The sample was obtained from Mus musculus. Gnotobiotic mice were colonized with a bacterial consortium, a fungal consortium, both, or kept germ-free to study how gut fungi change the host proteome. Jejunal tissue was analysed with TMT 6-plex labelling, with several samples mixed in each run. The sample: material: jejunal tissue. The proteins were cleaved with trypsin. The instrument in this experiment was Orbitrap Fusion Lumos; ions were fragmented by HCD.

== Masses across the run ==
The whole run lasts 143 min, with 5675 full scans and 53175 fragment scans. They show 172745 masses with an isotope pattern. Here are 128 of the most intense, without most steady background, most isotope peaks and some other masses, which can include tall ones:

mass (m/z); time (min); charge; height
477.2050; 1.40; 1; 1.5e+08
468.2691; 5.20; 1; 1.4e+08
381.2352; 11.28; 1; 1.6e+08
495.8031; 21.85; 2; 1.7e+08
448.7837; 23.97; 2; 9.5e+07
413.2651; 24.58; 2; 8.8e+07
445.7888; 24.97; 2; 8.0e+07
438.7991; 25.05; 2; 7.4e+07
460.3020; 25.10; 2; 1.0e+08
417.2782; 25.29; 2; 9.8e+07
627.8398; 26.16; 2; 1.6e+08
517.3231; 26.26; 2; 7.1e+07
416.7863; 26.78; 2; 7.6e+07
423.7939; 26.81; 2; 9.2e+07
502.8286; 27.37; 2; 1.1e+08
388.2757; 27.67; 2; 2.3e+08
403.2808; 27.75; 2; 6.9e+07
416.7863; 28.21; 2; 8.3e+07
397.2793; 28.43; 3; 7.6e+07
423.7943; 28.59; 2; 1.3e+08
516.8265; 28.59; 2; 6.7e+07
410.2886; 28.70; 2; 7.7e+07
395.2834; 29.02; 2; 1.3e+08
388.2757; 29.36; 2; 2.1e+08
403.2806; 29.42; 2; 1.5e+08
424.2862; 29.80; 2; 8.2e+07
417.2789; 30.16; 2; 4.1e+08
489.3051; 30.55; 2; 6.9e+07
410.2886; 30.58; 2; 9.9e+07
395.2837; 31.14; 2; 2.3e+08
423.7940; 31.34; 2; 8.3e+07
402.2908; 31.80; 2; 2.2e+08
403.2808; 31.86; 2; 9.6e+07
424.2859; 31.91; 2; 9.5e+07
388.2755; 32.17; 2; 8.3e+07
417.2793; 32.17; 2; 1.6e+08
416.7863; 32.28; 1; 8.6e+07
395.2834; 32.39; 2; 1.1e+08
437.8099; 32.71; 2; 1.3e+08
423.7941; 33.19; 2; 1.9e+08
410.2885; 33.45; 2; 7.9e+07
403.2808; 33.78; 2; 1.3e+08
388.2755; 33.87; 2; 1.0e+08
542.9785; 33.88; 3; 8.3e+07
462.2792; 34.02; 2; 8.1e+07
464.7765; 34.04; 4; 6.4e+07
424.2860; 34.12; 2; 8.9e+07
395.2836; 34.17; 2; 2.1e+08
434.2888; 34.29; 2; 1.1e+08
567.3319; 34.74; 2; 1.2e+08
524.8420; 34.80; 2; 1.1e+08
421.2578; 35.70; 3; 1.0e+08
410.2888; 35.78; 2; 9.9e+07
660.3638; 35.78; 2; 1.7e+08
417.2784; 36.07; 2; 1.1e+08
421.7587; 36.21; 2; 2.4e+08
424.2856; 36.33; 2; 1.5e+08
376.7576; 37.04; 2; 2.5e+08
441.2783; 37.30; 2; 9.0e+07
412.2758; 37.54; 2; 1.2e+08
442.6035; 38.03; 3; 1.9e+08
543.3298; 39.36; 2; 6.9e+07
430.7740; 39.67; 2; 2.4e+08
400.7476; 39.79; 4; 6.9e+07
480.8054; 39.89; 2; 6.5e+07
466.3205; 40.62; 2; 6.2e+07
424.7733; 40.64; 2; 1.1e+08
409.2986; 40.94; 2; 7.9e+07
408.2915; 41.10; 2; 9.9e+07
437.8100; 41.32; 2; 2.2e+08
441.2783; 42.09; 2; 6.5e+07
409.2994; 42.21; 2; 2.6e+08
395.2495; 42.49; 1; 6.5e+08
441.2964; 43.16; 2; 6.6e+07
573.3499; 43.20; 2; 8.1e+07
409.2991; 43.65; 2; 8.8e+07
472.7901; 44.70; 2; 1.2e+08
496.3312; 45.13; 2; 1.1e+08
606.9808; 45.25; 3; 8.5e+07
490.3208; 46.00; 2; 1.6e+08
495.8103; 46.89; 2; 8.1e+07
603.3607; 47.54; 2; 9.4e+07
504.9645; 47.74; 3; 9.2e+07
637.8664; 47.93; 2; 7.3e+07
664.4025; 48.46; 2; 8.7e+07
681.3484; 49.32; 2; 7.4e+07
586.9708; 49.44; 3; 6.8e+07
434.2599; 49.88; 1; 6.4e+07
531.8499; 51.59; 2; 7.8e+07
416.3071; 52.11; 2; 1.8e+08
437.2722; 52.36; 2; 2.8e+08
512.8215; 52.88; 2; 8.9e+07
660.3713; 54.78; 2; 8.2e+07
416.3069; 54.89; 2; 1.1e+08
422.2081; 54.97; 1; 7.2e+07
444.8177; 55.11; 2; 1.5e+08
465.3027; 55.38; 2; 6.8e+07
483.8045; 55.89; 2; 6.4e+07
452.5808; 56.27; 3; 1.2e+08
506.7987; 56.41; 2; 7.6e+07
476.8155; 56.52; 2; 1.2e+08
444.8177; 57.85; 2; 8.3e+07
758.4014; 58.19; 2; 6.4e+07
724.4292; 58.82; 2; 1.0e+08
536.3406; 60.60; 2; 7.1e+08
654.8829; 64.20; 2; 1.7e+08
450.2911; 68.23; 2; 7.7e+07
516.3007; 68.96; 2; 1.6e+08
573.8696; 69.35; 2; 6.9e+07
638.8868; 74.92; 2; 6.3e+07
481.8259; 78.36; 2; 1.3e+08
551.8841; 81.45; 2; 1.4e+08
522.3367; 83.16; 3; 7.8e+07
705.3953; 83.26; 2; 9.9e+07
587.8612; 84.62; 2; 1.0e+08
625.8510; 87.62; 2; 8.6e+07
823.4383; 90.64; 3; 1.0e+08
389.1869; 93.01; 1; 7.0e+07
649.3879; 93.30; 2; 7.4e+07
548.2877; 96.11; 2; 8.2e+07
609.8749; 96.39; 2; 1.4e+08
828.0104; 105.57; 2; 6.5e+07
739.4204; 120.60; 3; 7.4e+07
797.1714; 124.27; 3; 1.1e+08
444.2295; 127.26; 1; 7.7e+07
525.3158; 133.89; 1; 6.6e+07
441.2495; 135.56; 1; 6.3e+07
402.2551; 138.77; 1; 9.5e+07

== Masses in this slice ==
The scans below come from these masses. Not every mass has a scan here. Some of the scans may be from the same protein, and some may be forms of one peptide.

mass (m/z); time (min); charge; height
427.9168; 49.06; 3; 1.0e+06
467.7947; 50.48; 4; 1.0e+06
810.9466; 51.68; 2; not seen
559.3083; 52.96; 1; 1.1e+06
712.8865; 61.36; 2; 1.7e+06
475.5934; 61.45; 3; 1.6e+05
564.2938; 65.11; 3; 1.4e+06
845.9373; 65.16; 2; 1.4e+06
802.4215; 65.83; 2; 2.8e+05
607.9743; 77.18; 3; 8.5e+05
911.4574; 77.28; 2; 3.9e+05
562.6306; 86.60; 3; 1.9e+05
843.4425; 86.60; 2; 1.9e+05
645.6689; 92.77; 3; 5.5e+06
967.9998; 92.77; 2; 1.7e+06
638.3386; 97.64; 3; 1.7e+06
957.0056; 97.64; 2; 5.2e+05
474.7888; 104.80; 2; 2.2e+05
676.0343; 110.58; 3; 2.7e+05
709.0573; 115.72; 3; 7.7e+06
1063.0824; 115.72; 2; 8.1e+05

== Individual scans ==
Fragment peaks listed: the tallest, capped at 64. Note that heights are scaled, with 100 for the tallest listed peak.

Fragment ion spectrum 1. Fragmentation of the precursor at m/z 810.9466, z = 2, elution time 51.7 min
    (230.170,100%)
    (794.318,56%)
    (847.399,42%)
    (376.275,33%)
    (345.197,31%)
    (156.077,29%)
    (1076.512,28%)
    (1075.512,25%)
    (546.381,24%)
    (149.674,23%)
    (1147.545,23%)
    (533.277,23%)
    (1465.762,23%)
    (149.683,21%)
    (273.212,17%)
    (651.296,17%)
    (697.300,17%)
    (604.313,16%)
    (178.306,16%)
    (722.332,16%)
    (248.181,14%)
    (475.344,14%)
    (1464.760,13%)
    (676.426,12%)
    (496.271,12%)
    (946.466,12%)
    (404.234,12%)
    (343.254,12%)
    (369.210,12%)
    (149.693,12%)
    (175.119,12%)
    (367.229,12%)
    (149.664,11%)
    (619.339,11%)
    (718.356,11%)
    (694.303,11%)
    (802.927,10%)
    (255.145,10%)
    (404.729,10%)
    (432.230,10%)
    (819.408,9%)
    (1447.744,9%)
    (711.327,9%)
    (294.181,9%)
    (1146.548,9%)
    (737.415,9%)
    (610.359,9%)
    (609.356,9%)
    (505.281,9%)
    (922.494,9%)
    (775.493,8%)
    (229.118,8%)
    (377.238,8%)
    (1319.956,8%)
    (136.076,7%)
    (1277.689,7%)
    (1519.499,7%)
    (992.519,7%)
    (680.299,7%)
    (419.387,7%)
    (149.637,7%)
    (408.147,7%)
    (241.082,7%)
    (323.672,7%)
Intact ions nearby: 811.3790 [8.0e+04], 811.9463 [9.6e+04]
Identified fragments: 376.275 (y1 +K[TMT6plex]) | 475.344 (y2 +V) | 546.381 (y3 +A) | 345.197 (b1 +[TMT6plex]-D) | 432.230 (b2 +S) | 533.277 (b3 +T) | 604.313 (b4 +A) | 718.356 (b5 +N) | 847.399 (b6 +E) | 946.466 (b7 +V) | 1075.512 (b8 +E) | 1146.548 (b9 +A) | 404.234 (a2) | 505.281 (a3) | 819.408 (a6) | 230.170 (cleaved tag) | 1076.512 (b8+i)
Match: [TMT6plex]-DSTANEVEAVK[TMT6plex]
Conf.: very strong
Runners-up: -
Source protein: Protein disulfide-isomerase (P4hb, P09103)

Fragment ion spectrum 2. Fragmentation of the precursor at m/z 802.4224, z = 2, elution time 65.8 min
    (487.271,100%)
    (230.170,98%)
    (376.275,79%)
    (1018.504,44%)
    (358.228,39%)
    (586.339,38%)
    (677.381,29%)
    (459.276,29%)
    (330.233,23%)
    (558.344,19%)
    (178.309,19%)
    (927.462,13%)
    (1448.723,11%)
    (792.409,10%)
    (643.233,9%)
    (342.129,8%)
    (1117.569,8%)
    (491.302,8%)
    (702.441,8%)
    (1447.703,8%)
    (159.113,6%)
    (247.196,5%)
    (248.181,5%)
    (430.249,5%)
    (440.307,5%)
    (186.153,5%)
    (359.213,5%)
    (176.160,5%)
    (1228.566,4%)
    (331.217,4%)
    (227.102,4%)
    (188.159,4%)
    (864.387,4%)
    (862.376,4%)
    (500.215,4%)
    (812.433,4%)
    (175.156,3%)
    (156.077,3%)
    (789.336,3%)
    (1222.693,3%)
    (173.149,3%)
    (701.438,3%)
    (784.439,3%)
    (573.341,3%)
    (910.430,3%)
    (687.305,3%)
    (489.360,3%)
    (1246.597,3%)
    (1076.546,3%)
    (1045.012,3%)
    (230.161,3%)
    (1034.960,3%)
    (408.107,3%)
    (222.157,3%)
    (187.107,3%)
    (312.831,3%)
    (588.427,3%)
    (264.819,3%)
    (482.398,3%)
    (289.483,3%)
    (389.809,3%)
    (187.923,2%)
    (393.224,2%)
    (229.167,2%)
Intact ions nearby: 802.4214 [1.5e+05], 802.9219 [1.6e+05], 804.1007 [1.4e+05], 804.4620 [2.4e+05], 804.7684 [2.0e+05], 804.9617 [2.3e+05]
Identified fragments: 376.275 (y1 +K[TMT6plex]) | 491.302 (y2 +D) | 677.381 (y3 +W) | 792.409 (y4 +D) | 1018.504 (y6 +PE) | 1117.569 (y7 +V) | 358.228 (b1 +[TMT6plex]-Q) | 487.271 (b2 +E) | 586.339 (b3 +V) | 812.433 (b5 +PE) | 927.462 (b6 +D) | 1228.566 (b8 +WD) | 910.430 (b6-NH3) | 330.233 (a1) | 459.276 (a2) | 558.344 (a3) | 784.439 (a5) | 227.102 (int PE) | 342.129 (int PED) | 643.233 (int PEDWD) | 230.170 (cleaved tag)
Match: [TMT6plex]-QEVPEDWDK[TMT6plex]
Conf.: very strong
Runners-up: -
Source protein: Protein disulfide-isomerase (P4hb, P09103)

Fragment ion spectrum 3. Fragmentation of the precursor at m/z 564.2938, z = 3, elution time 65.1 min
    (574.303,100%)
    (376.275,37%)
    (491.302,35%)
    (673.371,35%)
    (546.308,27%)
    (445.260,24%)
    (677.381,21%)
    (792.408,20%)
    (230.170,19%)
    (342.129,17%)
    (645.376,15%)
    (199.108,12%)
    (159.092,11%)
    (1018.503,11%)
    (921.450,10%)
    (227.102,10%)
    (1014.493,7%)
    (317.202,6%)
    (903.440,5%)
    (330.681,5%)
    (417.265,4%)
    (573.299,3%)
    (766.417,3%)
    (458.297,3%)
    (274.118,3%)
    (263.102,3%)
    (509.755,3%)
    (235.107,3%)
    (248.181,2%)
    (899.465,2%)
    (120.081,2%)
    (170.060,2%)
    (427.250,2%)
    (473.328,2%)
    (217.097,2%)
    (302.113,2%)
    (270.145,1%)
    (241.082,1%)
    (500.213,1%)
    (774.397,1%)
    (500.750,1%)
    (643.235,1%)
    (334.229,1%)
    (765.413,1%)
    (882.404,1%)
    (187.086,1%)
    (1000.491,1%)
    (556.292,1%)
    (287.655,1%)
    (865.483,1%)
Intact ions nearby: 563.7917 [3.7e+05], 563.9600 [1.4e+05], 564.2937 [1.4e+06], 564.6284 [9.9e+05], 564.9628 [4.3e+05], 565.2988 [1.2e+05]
Compared with scan 2, this peptide measures about 87.03 Da heavier. Shared peaks include that scan's y1, y2, y3, y4 and y6. Shifted by that mass: that scan's b1 to 445.260 (b2 here), b2 to 574.303 (b3 here), b3 to 673.371 (b4 here), b5 to 899.465 (b6 here), b6 to 1014.493 (b7 here).
Identified fragments: 376.275 (y1 +K[TMT6plex]) | 491.302 (y2 +D) | 677.381 (y3 +W) | 792.408 (y4 +D) | 921.450 (y5 +E) | 1018.503 (y6 +P) | 509.755 (y6^2) | 317.202 (b1 +[TMT6plex]-S) | 445.260 (b2 +Q) | 574.303 (b3 +E) | 673.371 (b4 +V) | 899.465 (b6 +PE) | 1014.493 (b7 +D) | 330.681 (y3-NH3^2) | 774.397 (y4-H2O) | 903.440 (y5-H2O) | 1000.491 (y6-H2O) | 500.750 (y6-H2O^2) | 427.250 (b2-H2O) | 556.292 (b3-H2O) | 417.265 (a2) | 546.308 (a3) | 645.376 (a4) | 199.108 (int PE-CO) | 227.102 (int PE) | 274.118 (int DW-CO) | 302.113 (int DW) | 342.129 (int PED) | 643.235 (int PEDWD) | 159.092 (imm. W) | 230.170 (cleaved tag)
Match: [TMT6plex]-SQEVPEDWDK[TMT6plex]
Conf.: very strong
Runners-up: -
Source protein: Protein disulfide-isomerase (P4hb, P09103)

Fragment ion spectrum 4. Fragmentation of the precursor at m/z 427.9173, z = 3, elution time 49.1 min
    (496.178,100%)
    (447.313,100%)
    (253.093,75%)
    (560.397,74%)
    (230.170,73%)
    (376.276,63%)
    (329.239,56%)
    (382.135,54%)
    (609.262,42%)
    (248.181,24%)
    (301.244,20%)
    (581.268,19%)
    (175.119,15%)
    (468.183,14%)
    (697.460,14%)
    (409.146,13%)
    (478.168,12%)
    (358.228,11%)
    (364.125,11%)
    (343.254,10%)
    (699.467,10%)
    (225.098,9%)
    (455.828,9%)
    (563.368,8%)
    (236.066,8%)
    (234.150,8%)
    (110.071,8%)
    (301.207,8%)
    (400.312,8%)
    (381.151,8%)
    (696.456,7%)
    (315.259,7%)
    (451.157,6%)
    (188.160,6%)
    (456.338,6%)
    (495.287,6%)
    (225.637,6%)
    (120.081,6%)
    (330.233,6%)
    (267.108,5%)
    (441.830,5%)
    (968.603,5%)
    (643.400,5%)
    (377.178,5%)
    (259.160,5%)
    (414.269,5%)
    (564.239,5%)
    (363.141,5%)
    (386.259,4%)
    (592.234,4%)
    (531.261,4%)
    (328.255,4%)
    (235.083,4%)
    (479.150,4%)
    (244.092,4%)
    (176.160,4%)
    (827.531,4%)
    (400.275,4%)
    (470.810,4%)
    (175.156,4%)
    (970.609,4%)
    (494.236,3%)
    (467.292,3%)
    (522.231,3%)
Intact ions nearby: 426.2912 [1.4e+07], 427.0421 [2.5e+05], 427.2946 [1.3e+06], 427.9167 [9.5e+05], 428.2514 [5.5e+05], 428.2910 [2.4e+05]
Identified fragments: 376.276 (y1 +K[TMT6plex]) | 447.313 (y2 +A) | 560.397 (y3 +I) | 253.093 (b2 +DH) | 382.135 (b3 +E) | 496.178 (b4 +N) | 609.262 (b5 +I) | 235.083 (b2-H2O) | 364.125 (b3-H2O) | 478.168 (b4-H2O) | 479.150 (b4-NH3) | 592.234 (b5-NH3) | 225.098 (a2) | 468.183 (a4) | 581.268 (a5) | 244.092 (int EN) | 267.108 (int HE) | 363.141 (int HEN-H2O) | 381.151 (int HEN) | 494.236 (int HENI) | 110.071 (imm. H) | 230.170 (cleaved tag)
Match: DHENIIIAK[TMT6plex]
Conf.: very strong
Runners-up: -
Source protein: Protein disulfide-isomerase (P4hb, P09103)

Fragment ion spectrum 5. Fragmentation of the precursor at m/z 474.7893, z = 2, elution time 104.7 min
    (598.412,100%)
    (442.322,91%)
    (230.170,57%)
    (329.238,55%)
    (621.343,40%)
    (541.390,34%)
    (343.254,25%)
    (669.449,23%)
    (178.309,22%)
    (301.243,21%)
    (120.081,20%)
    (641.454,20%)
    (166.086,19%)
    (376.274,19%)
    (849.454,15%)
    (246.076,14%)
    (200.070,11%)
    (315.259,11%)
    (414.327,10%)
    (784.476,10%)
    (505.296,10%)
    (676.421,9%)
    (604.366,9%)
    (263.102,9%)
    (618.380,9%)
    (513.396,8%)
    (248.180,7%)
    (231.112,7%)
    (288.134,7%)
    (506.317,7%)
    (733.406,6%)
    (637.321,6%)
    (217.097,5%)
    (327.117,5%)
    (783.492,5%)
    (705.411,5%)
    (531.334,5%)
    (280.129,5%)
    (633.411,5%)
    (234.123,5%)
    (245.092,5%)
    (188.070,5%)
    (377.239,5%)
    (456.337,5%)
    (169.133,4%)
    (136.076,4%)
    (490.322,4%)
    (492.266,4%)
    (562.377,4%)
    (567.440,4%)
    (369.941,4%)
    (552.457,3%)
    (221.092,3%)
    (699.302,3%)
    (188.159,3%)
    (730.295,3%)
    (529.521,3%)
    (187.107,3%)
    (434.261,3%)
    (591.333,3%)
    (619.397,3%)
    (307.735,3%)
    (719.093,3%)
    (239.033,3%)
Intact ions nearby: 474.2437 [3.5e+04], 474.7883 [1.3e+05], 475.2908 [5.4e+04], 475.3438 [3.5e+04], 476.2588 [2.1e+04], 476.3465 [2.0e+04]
Identified fragments: 166.086 (y1 +F) | 280.129 (y2 +N) | 329.238 (b1 +[TMT6plex]-V) | 442.322 (b2 +L) | 541.390 (b3 +V) | 598.412 (b4 +G) | 669.449 (b5 +A) | 783.492 (b6 +N) | 263.102 (y2-NH3) | 301.243 (a1) | 414.327 (a2) | 513.396 (a3) | 641.454 (a5) | 120.081 (imm. F) | 230.170 (cleaved tag)
Match: [TMT6plex]-VLVGANF
Conf.: very strong
Runners-up: -
Source protein: Protein disulfide-isomerase (P4hb, P09103)

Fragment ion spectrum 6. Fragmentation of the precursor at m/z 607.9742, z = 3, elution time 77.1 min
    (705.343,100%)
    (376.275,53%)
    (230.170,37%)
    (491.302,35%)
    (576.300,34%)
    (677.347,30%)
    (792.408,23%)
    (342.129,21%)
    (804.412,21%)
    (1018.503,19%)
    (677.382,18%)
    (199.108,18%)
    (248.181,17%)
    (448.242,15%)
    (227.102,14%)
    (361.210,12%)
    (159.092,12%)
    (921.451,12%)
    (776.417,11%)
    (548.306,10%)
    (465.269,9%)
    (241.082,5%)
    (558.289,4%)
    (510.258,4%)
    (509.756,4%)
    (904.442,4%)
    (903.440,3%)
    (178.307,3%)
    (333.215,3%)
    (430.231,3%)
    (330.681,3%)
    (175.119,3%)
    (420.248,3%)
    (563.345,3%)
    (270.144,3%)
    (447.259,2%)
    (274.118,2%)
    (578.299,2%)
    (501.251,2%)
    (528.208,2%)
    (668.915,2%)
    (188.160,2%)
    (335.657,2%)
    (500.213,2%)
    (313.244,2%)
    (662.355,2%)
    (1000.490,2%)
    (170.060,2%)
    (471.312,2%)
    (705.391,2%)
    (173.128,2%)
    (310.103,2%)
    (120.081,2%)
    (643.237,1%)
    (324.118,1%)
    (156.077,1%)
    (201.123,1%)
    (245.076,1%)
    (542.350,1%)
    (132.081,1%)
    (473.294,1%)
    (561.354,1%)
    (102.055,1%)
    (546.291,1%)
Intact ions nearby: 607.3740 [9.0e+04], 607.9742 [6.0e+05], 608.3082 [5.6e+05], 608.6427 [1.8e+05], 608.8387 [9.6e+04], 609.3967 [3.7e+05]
Against scan 3, this peptide measures about 131.04 Da heavier. The peaks in common include that scan's y1, y2, y3, y4, y5, y6 and y6^2. Moved by the same mass: scan 3's b1 to 448.242 (b2 here), b2 to 576.300 (b3 here), b3 to 705.343 (b4 here), b4 to 804.412 (b5 here).
Identified fragments: 376.275 (y1 +K[TMT6plex]) | 491.302 (y2 +D) | 677.382 (y3 +W) | 792.408 (y4 +D) | 921.451 (y5 +E) | 1018.503 (y6 +P) | 509.756 (y6^2) | 361.210 (b1 +[TMT6plex]-M) | 448.242 (b2 +S) | 576.300 (b3 +Q) | 705.343 (b4 +E) | 804.412 (b5 +V) | 473.294 (y2-H2O) | 330.681 (y3-NH3^2) | 903.440 (y5-H2O) | 1000.490 (y6-H2O) | 430.231 (b2-H2O) | 558.289 (b3-H2O) | 333.215 (a1) | 420.248 (a2) | 548.306 (a3) | 677.347 (a4) | 776.417 (a5) | 199.108 (int PE-CO) | 227.102 (int PE) | 245.076 (int ED) | 324.118 (int PED-H2O) | 342.129 (int PED) | 528.208 (int PEDW) | 643.237 (int PEDWD) | 102.055 (imm. E) | 159.092 (imm. W) | 230.170 (cleaved tag) | 510.258 (y6^2+i) | 904.442 (y5-H2O+i)
Match: [TMT6plex]-MSQEVPEDWDK[TMT6plex]
Conf.: very strong
Runners-up: -
Source protein: Protein disulfide-isomerase (P4hb, P09103)

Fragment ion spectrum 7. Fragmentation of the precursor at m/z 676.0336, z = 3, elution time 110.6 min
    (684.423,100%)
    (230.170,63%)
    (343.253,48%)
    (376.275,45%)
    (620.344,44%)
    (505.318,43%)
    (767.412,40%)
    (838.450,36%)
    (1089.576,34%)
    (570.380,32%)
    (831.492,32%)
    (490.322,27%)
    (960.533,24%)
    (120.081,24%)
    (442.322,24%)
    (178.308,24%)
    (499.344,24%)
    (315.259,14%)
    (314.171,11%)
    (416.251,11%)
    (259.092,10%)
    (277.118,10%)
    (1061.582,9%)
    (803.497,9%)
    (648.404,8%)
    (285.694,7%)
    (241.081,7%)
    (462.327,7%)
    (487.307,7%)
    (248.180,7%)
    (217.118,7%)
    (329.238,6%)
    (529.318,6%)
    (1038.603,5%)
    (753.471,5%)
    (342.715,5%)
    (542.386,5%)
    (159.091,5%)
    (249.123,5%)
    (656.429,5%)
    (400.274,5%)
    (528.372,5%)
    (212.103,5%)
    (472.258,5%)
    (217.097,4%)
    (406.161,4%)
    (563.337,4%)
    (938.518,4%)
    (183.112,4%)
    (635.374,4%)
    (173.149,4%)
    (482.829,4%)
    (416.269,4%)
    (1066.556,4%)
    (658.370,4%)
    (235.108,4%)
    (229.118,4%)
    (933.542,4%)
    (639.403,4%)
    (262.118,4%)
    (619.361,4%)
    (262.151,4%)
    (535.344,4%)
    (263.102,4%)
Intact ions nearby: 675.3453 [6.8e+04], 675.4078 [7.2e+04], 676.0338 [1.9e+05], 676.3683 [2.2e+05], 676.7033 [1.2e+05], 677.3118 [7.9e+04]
Identified fragments: 376.275 (y1 +K[TMT6plex]) | 505.318 (y2 +E) | 620.344 (y3 +D) | 767.412 (y4 +F) | 838.450 (y5 +A) | 1066.556 (y7 +EV) | 343.253 (b1 +[TMT6plex]-L) | 442.322 (b2 +V) | 499.344 (b3 +G) | 570.380 (b4 +A) | 684.423 (b5 +N) | 831.492 (b6 +F) | 960.533 (b7 +E) | 1089.576 (b8 +E) | 487.307 (y2-H2O) | 315.259 (a1) | 542.386 (a4) | 656.429 (a5) | 803.497 (a6) | 1061.582 (a8) | 229.118 (int EV) | 235.108 (int FD-CO) | 241.081 (int EE-H2O) | 249.123 (int FE-CO) | 259.092 (int EE) | 262.118 (int NF) | 263.102 (int FD) | 277.118 (int FE) | 406.161 (int FEE) | 120.081 (imm. F) | 230.170 (cleaved tag)
Match: [TMT6plex]-LVGANFEEVAFDEK[TMT6plex]
Conf.: very strong
Runners-up: -
Source protein: Protein disulfide-isomerase (P4hb, P09103)

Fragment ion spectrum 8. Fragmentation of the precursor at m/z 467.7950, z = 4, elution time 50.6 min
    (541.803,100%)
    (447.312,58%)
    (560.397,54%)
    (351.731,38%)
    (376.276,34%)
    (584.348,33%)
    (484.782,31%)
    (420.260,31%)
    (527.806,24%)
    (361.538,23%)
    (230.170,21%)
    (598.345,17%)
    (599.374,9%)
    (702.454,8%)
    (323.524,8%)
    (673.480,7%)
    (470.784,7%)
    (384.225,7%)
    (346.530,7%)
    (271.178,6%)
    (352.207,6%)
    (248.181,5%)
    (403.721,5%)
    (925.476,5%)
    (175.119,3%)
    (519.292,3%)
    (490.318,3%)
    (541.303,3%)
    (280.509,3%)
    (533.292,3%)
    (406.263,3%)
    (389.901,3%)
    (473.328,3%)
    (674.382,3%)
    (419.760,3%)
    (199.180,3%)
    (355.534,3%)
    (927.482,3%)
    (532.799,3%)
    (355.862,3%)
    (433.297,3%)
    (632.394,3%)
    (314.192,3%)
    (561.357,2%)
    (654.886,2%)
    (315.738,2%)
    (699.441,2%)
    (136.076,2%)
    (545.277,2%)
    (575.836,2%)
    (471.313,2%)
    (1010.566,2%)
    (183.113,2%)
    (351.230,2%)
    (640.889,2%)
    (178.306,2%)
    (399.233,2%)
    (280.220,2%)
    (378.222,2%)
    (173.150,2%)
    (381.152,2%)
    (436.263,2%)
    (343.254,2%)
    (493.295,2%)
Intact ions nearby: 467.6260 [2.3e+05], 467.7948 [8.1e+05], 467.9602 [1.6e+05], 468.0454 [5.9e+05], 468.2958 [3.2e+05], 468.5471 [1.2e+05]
Compared with scan 4, the neutral mass is about 586.42 Da heavier. Recurring here: that scan's y1, y2 and y3.
Identified fragments: 376.276 (y1 +K[TMT6plex]) | 447.312 (y2 +A) | 560.397 (y3 +I) | 673.480 (y4 +I) | 702.454 (b2 +[TMT6plex]-K[TMT6plex]D) | 351.731 (b2^2) | 420.260 (b3^2 +H) | 280.509 (b3^3) | 484.782 (b4^2 +E) | 323.524 (b4^3) | 541.803 (b5^2 +N) | 361.538 (b5^3) | 598.345 (b6^2 +I) | 399.233 (b6^3) | 654.886 (b7^2 +I) | 532.799 (b5-H2O^2) | 533.292 (b5-NH3^2) | 381.152 (int HEN) | 230.170 (cleaved tag)
Match: [TMT6plex]-K[TMT6plex]DHENIIIAK[TMT6plex]
Conf.: very strong
Runners-up: -
Source protein: Protein disulfide-isomerase (P4hb, P09103)

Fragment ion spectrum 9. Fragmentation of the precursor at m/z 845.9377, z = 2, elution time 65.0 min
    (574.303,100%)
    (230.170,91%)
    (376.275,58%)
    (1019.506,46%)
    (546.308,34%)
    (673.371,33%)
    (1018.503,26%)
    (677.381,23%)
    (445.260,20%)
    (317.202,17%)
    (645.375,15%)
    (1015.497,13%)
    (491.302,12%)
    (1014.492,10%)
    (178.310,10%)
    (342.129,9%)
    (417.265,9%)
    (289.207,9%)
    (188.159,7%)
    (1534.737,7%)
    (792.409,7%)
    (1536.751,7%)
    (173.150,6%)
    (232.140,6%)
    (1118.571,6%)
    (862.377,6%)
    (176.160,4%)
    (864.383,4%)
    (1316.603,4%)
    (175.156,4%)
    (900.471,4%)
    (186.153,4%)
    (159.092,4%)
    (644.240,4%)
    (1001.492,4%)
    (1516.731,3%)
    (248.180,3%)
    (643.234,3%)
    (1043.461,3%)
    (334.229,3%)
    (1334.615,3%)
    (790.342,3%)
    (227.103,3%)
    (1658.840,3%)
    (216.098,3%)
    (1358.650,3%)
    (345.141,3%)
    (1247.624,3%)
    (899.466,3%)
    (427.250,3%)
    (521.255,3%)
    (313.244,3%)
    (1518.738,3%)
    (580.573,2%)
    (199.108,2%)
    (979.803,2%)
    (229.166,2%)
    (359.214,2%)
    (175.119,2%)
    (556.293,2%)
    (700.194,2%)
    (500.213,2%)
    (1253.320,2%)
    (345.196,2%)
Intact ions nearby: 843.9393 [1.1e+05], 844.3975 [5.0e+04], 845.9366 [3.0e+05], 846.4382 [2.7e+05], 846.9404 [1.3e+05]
The same neutral mass as scan 3, at another charge and at about the same time. The peaks in common include that scan's b4, b6, b7, y1, y2, y3, y4 and y6.
Identified fragments: 376.275 (y1 +K[TMT6plex]) | 491.302 (y2 +D) | 677.381 (y3 +W) | 792.409 (y4 +D) | 1018.503 (y6 +PE) | 317.202 (b1 +[TMT6plex]-S) | 445.260 (b2 +Q) | 574.303 (b3 +E) | 673.371 (b4 +V) | 899.466 (b6 +PE) | 1014.492 (b7 +D) | 427.250 (b2-H2O) | 556.293 (b3-H2O) | 289.207 (a1) | 417.265 (a2) | 546.308 (a3) | 645.375 (a4) | 199.108 (int PE-CO) | 227.103 (int PE) | 342.129 (int PED) | 643.234 (int PEDWD) | 159.092 (imm. W) | 230.170 (cleaved tag) | 1015.497 (b7+i)
Match: [TMT6plex]-SQEVPEDWDK[TMT6plex]
Conf.: very strong
Runners-up: -
Source protein: Protein disulfide-isomerase (P4hb, P09103)

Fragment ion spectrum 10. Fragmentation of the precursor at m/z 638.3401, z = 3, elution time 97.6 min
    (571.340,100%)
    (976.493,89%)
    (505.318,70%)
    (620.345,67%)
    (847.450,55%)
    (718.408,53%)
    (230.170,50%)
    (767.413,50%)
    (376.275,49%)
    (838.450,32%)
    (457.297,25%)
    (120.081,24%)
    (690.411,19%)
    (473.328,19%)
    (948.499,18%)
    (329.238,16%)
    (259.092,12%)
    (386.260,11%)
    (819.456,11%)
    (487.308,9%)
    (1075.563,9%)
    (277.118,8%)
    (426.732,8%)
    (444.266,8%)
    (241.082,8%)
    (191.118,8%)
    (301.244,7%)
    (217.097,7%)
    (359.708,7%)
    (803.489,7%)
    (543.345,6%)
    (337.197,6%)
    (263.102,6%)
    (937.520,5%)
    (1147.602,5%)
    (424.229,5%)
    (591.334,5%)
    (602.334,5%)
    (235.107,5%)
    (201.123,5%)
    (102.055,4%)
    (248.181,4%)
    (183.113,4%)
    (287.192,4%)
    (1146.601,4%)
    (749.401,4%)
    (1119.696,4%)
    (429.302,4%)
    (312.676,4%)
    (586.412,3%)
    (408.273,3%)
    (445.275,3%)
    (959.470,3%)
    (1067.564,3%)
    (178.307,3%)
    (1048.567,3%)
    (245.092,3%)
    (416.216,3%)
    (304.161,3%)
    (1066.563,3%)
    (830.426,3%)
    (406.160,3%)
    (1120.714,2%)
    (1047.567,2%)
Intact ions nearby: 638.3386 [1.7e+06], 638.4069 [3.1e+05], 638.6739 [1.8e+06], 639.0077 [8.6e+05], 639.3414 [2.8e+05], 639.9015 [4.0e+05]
Relative to scan 7, this peptide measures about 113.08 Da lighter. Recurring here: that scan's y1, y2, y3, y4, y5 and y7. Shifted by that mass: that scan's b2 to 329.238 (b1 here), b3 to 386.260 (b2 here), b4 to 457.297 (b3 here), b5 to 571.340 (b4 here), b6 to 718.408 (b5 here).
Identified fragments: 376.275 (y1 +K[TMT6plex]) | 505.318 (y2 +E) | 620.345 (y3 +D) | 767.413 (y4 +F) | 838.450 (y5 +A) | 937.520 (y6 +V) | 1066.563 (y7 +E) | 329.238 (b1 +[TMT6plex]-V) | 386.260 (b2 +G) | 457.297 (b3 +A) | 571.340 (b4 +N) | 718.408 (b5 +F) | 847.450 (b6 +E) | 976.493 (b7 +E) | 1075.563 (b8 +V) | 1146.601 (b9 +A) | 487.308 (y2-H2O) | 602.334 (y3-H2O) | 749.401 (y4-H2O) | 830.426 (b6-NH3) | 959.470 (b7-NH3) | 301.244 (a1) | 429.302 (a3) | 543.345 (a4) | 690.411 (a5) | 819.456 (a6) | 948.499 (a7) | 1047.567 (a8) | 235.107 (int FD-CO) | 241.082 (int EE-H2O) | 259.092 (int EE) | 263.102 (int FD) | 277.118 (int FE) | 406.160 (int FEE) | 102.055 (imm. E) | 120.081 (imm. F) | 230.170 (cleaved tag) | 1048.567 (a8+i) | 1067.564 (y7+i) | 1147.602 (b9+i)
Match: [TMT6plex]-VGANFEEVAFDEK[TMT6plex]
Conf.: very strong
Runners-up: -
Source protein: Protein disulfide-isomerase (P4hb, P09103)

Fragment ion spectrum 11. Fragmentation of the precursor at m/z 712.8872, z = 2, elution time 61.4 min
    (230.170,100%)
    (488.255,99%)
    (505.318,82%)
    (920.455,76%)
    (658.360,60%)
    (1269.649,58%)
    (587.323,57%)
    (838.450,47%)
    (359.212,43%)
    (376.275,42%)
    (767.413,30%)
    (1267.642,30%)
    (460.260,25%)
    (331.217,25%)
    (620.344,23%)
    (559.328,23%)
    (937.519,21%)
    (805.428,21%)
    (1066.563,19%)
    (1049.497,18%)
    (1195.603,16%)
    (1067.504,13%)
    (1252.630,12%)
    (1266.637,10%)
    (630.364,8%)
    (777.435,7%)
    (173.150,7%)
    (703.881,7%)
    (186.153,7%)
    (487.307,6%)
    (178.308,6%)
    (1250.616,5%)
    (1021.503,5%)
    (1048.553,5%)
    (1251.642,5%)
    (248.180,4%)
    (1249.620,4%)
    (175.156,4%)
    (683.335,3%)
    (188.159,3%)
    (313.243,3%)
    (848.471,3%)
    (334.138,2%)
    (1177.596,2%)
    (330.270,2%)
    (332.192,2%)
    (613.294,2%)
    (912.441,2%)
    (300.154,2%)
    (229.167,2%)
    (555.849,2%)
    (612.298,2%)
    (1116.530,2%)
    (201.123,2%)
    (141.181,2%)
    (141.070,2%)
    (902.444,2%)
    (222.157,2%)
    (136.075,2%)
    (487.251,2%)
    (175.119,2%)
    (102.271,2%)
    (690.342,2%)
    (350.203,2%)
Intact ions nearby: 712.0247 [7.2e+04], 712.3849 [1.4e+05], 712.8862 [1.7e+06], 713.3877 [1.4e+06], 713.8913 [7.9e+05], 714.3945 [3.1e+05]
Relative to scan 10, this peptide measures about 488.24 Da lighter. Shared peaks include that scan's y1, y2, y3, y4, y5, y6 and y7. Moved by the same mass: scan 10's b6 to 359.212 (b1 here), b7 to 488.255 (b2 here), b8 to 587.323 (b3 here), b9 to 658.360 (b4 here).
Identified fragments: 376.275 (y1 +K[TMT6plex]) | 505.318 (y2 +E) | 620.344 (y3 +D) | 767.413 (y4 +F) | 838.450 (y5 +A) | 937.519 (y6 +V) | 1066.563 (y7 +E) | 359.212 (b1 +[TMT6plex]-E) | 488.255 (b2 +E) | 587.323 (b3 +V) | 658.360 (b4 +A) | 805.428 (b5 +F) | 920.455 (b6 +D) | 1049.497 (b7 +E) | 487.307 (y2-H2O) | 1048.553 (y7-H2O) | 902.444 (b6-H2O) | 331.217 (a1) | 460.260 (a2) | 559.328 (a3) | 630.364 (a4) | 777.435 (a5) | 1021.503 (a7) | 703.881 (precursor-H2O^2) | 300.154 (int EVA) | 334.138 (int AFD) | 230.170 (cleaved tag)
Match: [TMT6plex]-EEVAFDEK[TMT6plex]
Conf.: very strong
Runners-up: -
Source protein: Protein disulfide-isomerase (P4hb, P09103)

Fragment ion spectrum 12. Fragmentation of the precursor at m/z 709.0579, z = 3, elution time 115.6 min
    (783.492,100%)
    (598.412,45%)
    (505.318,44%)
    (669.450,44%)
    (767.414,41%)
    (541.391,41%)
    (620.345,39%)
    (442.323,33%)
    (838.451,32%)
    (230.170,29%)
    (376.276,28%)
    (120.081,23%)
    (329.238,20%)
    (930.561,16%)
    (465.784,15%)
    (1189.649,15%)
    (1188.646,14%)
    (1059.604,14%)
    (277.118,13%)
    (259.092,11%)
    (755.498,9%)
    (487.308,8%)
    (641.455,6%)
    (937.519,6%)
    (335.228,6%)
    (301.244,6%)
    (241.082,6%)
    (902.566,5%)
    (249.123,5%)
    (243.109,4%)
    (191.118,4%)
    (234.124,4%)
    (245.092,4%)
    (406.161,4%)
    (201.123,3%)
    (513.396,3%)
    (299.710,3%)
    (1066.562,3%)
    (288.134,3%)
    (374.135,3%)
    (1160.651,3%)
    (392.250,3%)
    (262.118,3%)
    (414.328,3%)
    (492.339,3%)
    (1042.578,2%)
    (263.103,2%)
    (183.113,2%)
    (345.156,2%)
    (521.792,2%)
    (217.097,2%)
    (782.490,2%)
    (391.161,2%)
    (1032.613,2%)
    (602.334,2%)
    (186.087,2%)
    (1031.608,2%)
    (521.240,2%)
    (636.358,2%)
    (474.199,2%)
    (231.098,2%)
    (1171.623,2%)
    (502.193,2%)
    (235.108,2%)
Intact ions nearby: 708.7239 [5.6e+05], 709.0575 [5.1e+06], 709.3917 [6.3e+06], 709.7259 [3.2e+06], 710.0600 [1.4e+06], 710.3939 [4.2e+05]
Against scan 7, this peptide measures about 99.07 Da heavier. Shared peaks include that scan's y1, y2, y3, y4, y5 and y7. Shifted by that mass: that scan's b1 to 442.323 (b2 here), b2 to 541.391 (b3 here), b3 to 598.412 (b4 here), b4 to 669.450 (b5 here), b5 to 783.492 (b6 here).
Identified fragments: 376.276 (y1 +K[TMT6plex]) | 505.318 (y2 +E) | 620.345 (y3 +D) | 767.414 (y4 +F) | 838.451 (y5 +A) | 937.519 (y6 +V) | 1066.562 (y7 +E) | 329.238 (b1 +[TMT6plex]-V) | 442.323 (b2 +L) | 541.391 (b3 +V) | 598.412 (b4 +G) | 669.450 (b5 +A) | 783.492 (b6 +N) | 930.561 (b7 +F) | 1059.604 (b8 +E) | 1188.646 (b9 +E) | 487.308 (y2-H2O) | 602.334 (y3-H2O) | 1042.578 (b8-NH3) | 1171.623 (b9-NH3) | 301.244 (a1) | 414.328 (a2) | 513.396 (a3) | 641.455 (a5) | 755.498 (a6) | 902.566 (a7) | 1031.608 (a8) | 1160.651 (a9) | 186.087 (int AN) | 231.098 (int EE-CO) | 234.124 (int NF-CO) | 235.108 (int FD-CO) | 241.082 (int EE-H2O) | 243.109 (int GAN) | 249.123 (int FE-CO) | 259.092 (int EE) | 262.118 (int NF) | 263.103 (int FD) | 277.118 (int FE) | 391.161 (int NFE) | 406.161 (int FEE) | 120.081 (imm. F) | 230.170 (cleaved tag) | 1032.613 (a8+i) | 1189.649 (b9+i)
Match: [TMT6plex]-VLVGANFEEVAFDEK[TMT6plex]
Conf.: very strong
Runners-up: -
Source protein: Protein disulfide-isomerase (P4hb, P09103)

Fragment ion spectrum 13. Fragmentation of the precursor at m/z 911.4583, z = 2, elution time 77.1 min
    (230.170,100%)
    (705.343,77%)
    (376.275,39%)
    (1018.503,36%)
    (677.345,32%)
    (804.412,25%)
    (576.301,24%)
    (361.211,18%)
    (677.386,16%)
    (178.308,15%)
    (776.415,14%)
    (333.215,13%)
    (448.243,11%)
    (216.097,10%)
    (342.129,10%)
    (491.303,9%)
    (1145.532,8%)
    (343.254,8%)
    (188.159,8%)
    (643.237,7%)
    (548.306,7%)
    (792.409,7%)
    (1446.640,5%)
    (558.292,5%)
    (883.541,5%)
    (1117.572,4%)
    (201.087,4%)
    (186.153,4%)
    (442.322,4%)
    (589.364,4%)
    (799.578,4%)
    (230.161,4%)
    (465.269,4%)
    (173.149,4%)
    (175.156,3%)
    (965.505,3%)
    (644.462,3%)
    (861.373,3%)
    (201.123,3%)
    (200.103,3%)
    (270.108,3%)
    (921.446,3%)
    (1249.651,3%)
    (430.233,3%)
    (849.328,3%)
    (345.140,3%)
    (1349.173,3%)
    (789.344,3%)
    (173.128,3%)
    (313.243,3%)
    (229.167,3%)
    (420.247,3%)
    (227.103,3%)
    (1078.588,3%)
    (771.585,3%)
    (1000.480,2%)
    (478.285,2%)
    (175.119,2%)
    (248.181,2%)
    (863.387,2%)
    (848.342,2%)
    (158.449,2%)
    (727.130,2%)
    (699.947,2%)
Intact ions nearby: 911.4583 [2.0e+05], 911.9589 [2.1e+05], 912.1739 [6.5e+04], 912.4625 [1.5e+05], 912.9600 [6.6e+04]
The same neutral mass as scan 6, at another charge and at about the same time. Recurring here: that scan's b4, b5, y1, y2, y3, y4, y5 and y6.
Identified fragments: 376.275 (y1 +K[TMT6plex]) | 491.303 (y2 +D) | 677.386 (y3 +W) | 792.409 (y4 +D) | 921.446 (y5 +E) | 1018.503 (y6 +P) | 1117.572 (y7 +V) | 361.211 (b1 +[TMT6plex]-M) | 448.243 (b2 +S) | 576.301 (b3 +Q) | 705.343 (b4 +E) | 804.412 (b5 +V) | 1145.532 (b8 +PED) | 1446.640 (b10 +WD) | 430.233 (b2-H2O) | 558.292 (b3-H2O) | 333.215 (a1) | 420.247 (a2) | 548.306 (a3) | 677.345 (a4) | 776.415 (a5) | 216.097 (int SQ) | 227.103 (int PE) | 342.129 (int PED) | 345.140 (int SQE) | 643.237 (int PEDWD) | 230.170 (cleaved tag)
Match: [TMT6plex]-MSQEVPEDWDK[TMT6plex]
Conf.: very strong
Runners-up: -
Source protein: Protein disulfide-isomerase (P4hb, P09103)

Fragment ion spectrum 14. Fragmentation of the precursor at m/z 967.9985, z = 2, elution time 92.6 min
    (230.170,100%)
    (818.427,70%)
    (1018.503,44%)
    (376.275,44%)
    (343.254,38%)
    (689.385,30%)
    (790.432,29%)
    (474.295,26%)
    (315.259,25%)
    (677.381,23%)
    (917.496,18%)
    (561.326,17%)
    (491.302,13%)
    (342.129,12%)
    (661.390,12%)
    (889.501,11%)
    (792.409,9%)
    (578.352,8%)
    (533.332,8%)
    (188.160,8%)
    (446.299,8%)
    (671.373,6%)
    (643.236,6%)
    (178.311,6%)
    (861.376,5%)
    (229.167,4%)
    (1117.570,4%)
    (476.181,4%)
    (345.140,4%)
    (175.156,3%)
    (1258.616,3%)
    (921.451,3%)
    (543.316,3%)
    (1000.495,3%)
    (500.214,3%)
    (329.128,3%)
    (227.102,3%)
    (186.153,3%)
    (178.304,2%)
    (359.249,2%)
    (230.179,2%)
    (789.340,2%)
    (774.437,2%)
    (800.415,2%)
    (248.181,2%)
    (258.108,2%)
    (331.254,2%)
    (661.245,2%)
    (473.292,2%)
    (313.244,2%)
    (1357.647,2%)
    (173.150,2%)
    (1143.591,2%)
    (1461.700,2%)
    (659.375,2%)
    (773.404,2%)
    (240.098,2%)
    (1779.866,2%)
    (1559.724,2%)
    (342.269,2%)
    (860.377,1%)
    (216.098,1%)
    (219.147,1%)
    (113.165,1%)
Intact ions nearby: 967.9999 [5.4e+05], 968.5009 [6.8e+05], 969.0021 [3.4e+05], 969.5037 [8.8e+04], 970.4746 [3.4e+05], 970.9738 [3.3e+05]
Compared with scan 13, this peptide measures about 113.08 Da heavier. The peaks in common include scan 13's y1, y2, y3, y4, y5, y6 and y7. Moved by the same mass: scan 13's b1 to 474.295 (b2 here), b2 to 561.326 (b3 here), b3 to 689.385 (b4 here), b4 to 818.427 (b5 here), b5 to 917.496 (b6 here).
Identified fragments: 376.275 (y1 +K[TMT6plex]) | 491.302 (y2 +D) | 677.381 (y3 +W) | 792.409 (y4 +D) | 921.451 (y5 +E) | 1018.503 (y6 +P) | 1117.570 (y7 +V) | 1461.700 (y10 +SQE) | 343.254 (b1 +[TMT6plex]-L) | 474.295 (b2 +M) | 561.326 (b3 +S) | 689.385 (b4 +Q) | 818.427 (b5 +E) | 917.496 (b6 +V) | 1143.591 (b8 +PE) | 1258.616 (b9 +D) | 1559.724 (b11 +WD) | 359.249 (y1-NH3) | 473.292 (y2-H2O) | 659.375 (y3-H2O) | 1000.495 (y6-H2O) | 1357.647 (y9-NH3) | 543.316 (b3-H2O) | 671.373 (b4-H2O) | 800.415 (b5-H2O) | 315.259 (a1) | 446.299 (a2) | 533.332 (a3) | 661.390 (a4) | 790.432 (a5) | 889.501 (a6) | 216.098 (int SQ) | 227.102 (int PE) | 240.098 (int QE-H2O) | 258.108 (int QE) | 342.129 (int PED) | 345.140 (int SQE) | 476.181 (int MSQE) | 643.236 (int PEDWD) | 230.170 (cleaved tag)
Match: [TMT6plex]-LMSQEVPEDWDK[TMT6plex]
Conf.: very strong
Runners-up: -
Source protein: Protein disulfide-isomerase (P4hb, P09103)

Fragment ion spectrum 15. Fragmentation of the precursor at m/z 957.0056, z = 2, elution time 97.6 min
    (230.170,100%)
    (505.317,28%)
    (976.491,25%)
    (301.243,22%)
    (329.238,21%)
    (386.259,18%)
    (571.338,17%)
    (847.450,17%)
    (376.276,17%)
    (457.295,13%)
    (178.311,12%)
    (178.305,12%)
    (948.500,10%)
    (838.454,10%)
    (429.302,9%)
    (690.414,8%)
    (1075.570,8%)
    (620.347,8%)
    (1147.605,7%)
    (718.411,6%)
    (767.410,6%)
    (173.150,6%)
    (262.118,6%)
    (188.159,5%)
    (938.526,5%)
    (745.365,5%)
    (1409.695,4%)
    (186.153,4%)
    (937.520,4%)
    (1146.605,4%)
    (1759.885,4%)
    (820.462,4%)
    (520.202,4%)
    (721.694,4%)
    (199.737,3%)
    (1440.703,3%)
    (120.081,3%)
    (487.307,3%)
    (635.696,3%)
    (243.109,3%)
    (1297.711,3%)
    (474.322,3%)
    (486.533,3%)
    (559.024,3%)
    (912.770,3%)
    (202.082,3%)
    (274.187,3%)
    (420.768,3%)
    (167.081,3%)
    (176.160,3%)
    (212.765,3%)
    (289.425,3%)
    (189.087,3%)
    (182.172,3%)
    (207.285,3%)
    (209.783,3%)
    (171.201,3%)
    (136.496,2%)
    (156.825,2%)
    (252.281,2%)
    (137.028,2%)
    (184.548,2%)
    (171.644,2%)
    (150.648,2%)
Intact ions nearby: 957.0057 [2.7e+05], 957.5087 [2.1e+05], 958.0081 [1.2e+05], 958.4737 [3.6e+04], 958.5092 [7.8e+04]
The same neutral mass as scan 10, in a different charge state and at about the same time. Shared peaks include scan 10's b8, b9, y1, y2, y3, y4, y5 and y6.
Identified fragments: 376.276 (y1 +K[TMT6plex]) | 505.317 (y2 +E) | 620.347 (y3 +D) | 767.410 (y4 +F) | 838.454 (y5 +A) | 937.520 (y6 +V) | 329.238 (b1 +[TMT6plex]-V) | 386.259 (b2 +G) | 457.295 (b3 +A) | 571.338 (b4 +N) | 718.411 (b5 +F) | 847.450 (b6 +E) | 976.491 (b7 +E) | 1075.570 (b8 +V) | 1146.605 (b9 +A) | 487.307 (y2-H2O) | 301.243 (a1) | 429.302 (a3) | 690.414 (a5) | 948.500 (precursor-NH3^2) | 243.109 (int GAN) | 262.118 (int NF) | 520.202 (int NFEE) | 120.081 (imm. F) | 230.170 (cleaved tag)
Match: [TMT6plex]-VGANFEEVAFDEK[TMT6plex]
Conf.: very strong
Runners-up: -
Source protein: Protein disulfide-isomerase (P4hb, P09103)

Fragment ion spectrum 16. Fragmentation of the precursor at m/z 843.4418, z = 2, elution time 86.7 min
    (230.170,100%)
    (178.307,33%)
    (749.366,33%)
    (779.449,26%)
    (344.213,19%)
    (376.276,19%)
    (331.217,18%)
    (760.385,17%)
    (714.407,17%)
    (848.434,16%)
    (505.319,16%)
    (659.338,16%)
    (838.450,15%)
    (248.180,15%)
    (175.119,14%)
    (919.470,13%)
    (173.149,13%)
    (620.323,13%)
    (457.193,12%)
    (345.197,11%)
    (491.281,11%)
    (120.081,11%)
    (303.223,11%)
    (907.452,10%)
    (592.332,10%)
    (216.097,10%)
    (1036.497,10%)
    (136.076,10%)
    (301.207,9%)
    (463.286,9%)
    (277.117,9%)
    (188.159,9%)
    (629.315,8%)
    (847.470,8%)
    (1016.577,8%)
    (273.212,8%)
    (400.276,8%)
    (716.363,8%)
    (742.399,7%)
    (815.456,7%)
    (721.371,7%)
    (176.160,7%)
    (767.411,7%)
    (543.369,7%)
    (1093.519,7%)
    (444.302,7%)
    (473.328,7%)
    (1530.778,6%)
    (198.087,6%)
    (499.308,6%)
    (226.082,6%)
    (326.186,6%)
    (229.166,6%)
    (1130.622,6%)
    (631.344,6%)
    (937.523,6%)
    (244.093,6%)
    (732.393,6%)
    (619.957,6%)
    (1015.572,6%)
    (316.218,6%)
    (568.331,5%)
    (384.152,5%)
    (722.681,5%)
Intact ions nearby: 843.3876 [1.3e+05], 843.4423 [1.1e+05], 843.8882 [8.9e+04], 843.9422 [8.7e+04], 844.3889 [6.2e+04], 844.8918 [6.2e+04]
Against scan 15, this peptide measures about 227.13 Da lighter. Recurring here: scan 15's y1, y2, y4, y5 and y6. Shifted by that mass: scan 15's b4 to 344.213 (b1 here), b5 to 491.281 (b2 here), b6 to 620.323 (b3 here), b7 to 749.366 (b4 here), b8 to 848.434 (b5 here).
Identified fragments: 376.276 (y1 +K[TMT6plex]) | 505.319 (y2 +E) | 767.411 (y4 +FD) | 838.450 (y5 +A) | 937.523 (y6 +V) | 344.213 (b1 +[TMT6plex]-N) | 491.281 (b2 +F) | 620.323 (b3 +E) | 749.366 (b4 +E) | 848.434 (b5 +V) | 919.470 (b6 +A) | 316.218 (a1) | 463.286 (a2) | 592.332 (a3) | 721.371 (a4) | 120.081 (imm. F) | 230.170 (cleaved tag)
Match: [TMT6plex]-NFEEVAFDEK[TMT6plex]
Conf.: very strong
Runners-up: -
Source protein: Protein disulfide-isomerase (P4hb, P09103)

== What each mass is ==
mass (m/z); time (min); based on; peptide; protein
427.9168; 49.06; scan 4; DHENIIIAK[TMT6plex]; P4hb
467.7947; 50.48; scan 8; [TMT6plex]-K[TMT6plex]DHENIIIAK[TMT6plex]; P4hb
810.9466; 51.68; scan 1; [TMT6plex]-DSTANEVEAVK[TMT6plex]; P4hb
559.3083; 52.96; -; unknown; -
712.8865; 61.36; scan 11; [TMT6plex]-EEVAFDEK[TMT6plex]; P4hb
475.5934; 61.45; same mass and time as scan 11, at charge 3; [TMT6plex]-EEVAFDEK[TMT6plex]; P4hb
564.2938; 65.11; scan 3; [TMT6plex]-SQEVPEDWDK[TMT6plex]; P4hb
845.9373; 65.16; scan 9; [TMT6plex]-SQEVPEDWDK[TMT6plex]; P4hb
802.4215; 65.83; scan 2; [TMT6plex]-QEVPEDWDK[TMT6plex]; P4hb
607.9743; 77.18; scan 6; [TMT6plex]-MSQEVPEDWDK[TMT6plex]; P4hb
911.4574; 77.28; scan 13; [TMT6plex]-MSQEVPEDWDK[TMT6plex]; P4hb
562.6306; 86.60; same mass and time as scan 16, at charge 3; [TMT6plex]-NFEEVAFDEK[TMT6plex]; P4hb
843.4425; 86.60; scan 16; [TMT6plex]-NFEEVAFDEK[TMT6plex]; P4hb
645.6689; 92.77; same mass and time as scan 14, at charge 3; [TMT6plex]-LMSQEVPEDWDK[TMT6plex]; P4hb
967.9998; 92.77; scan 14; [TMT6plex]-LMSQEVPEDWDK[TMT6plex]; P4hb
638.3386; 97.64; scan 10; [TMT6plex]-VGANFEEVAFDEK[TMT6plex]; P4hb
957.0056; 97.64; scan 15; [TMT6plex]-VGANFEEVAFDEK[TMT6plex]; P4hb
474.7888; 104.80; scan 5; [TMT6plex]-VLVGANF; P4hb
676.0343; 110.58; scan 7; [TMT6plex]-LVGANFEEVAFDEK[TMT6plex]; P4hb
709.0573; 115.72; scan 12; [TMT6plex]-VLVGANFEEVAFDEK[TMT6plex]; P4hb
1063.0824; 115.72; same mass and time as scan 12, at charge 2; [TMT6plex]-VLVGANFEEVAFDEK[TMT6plex]; P4hb

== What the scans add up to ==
- Scans 1, 2, 3, 4, 5, 6, 7, 8, 9, 10, 11, 12, 13, 14, 15 and 16: 13 peptides of Protein disulfide-isomerase (P4hb, P09103). These scans cover residues 357-368, 373-387, 417-426 and 428-438 of its 509 residues.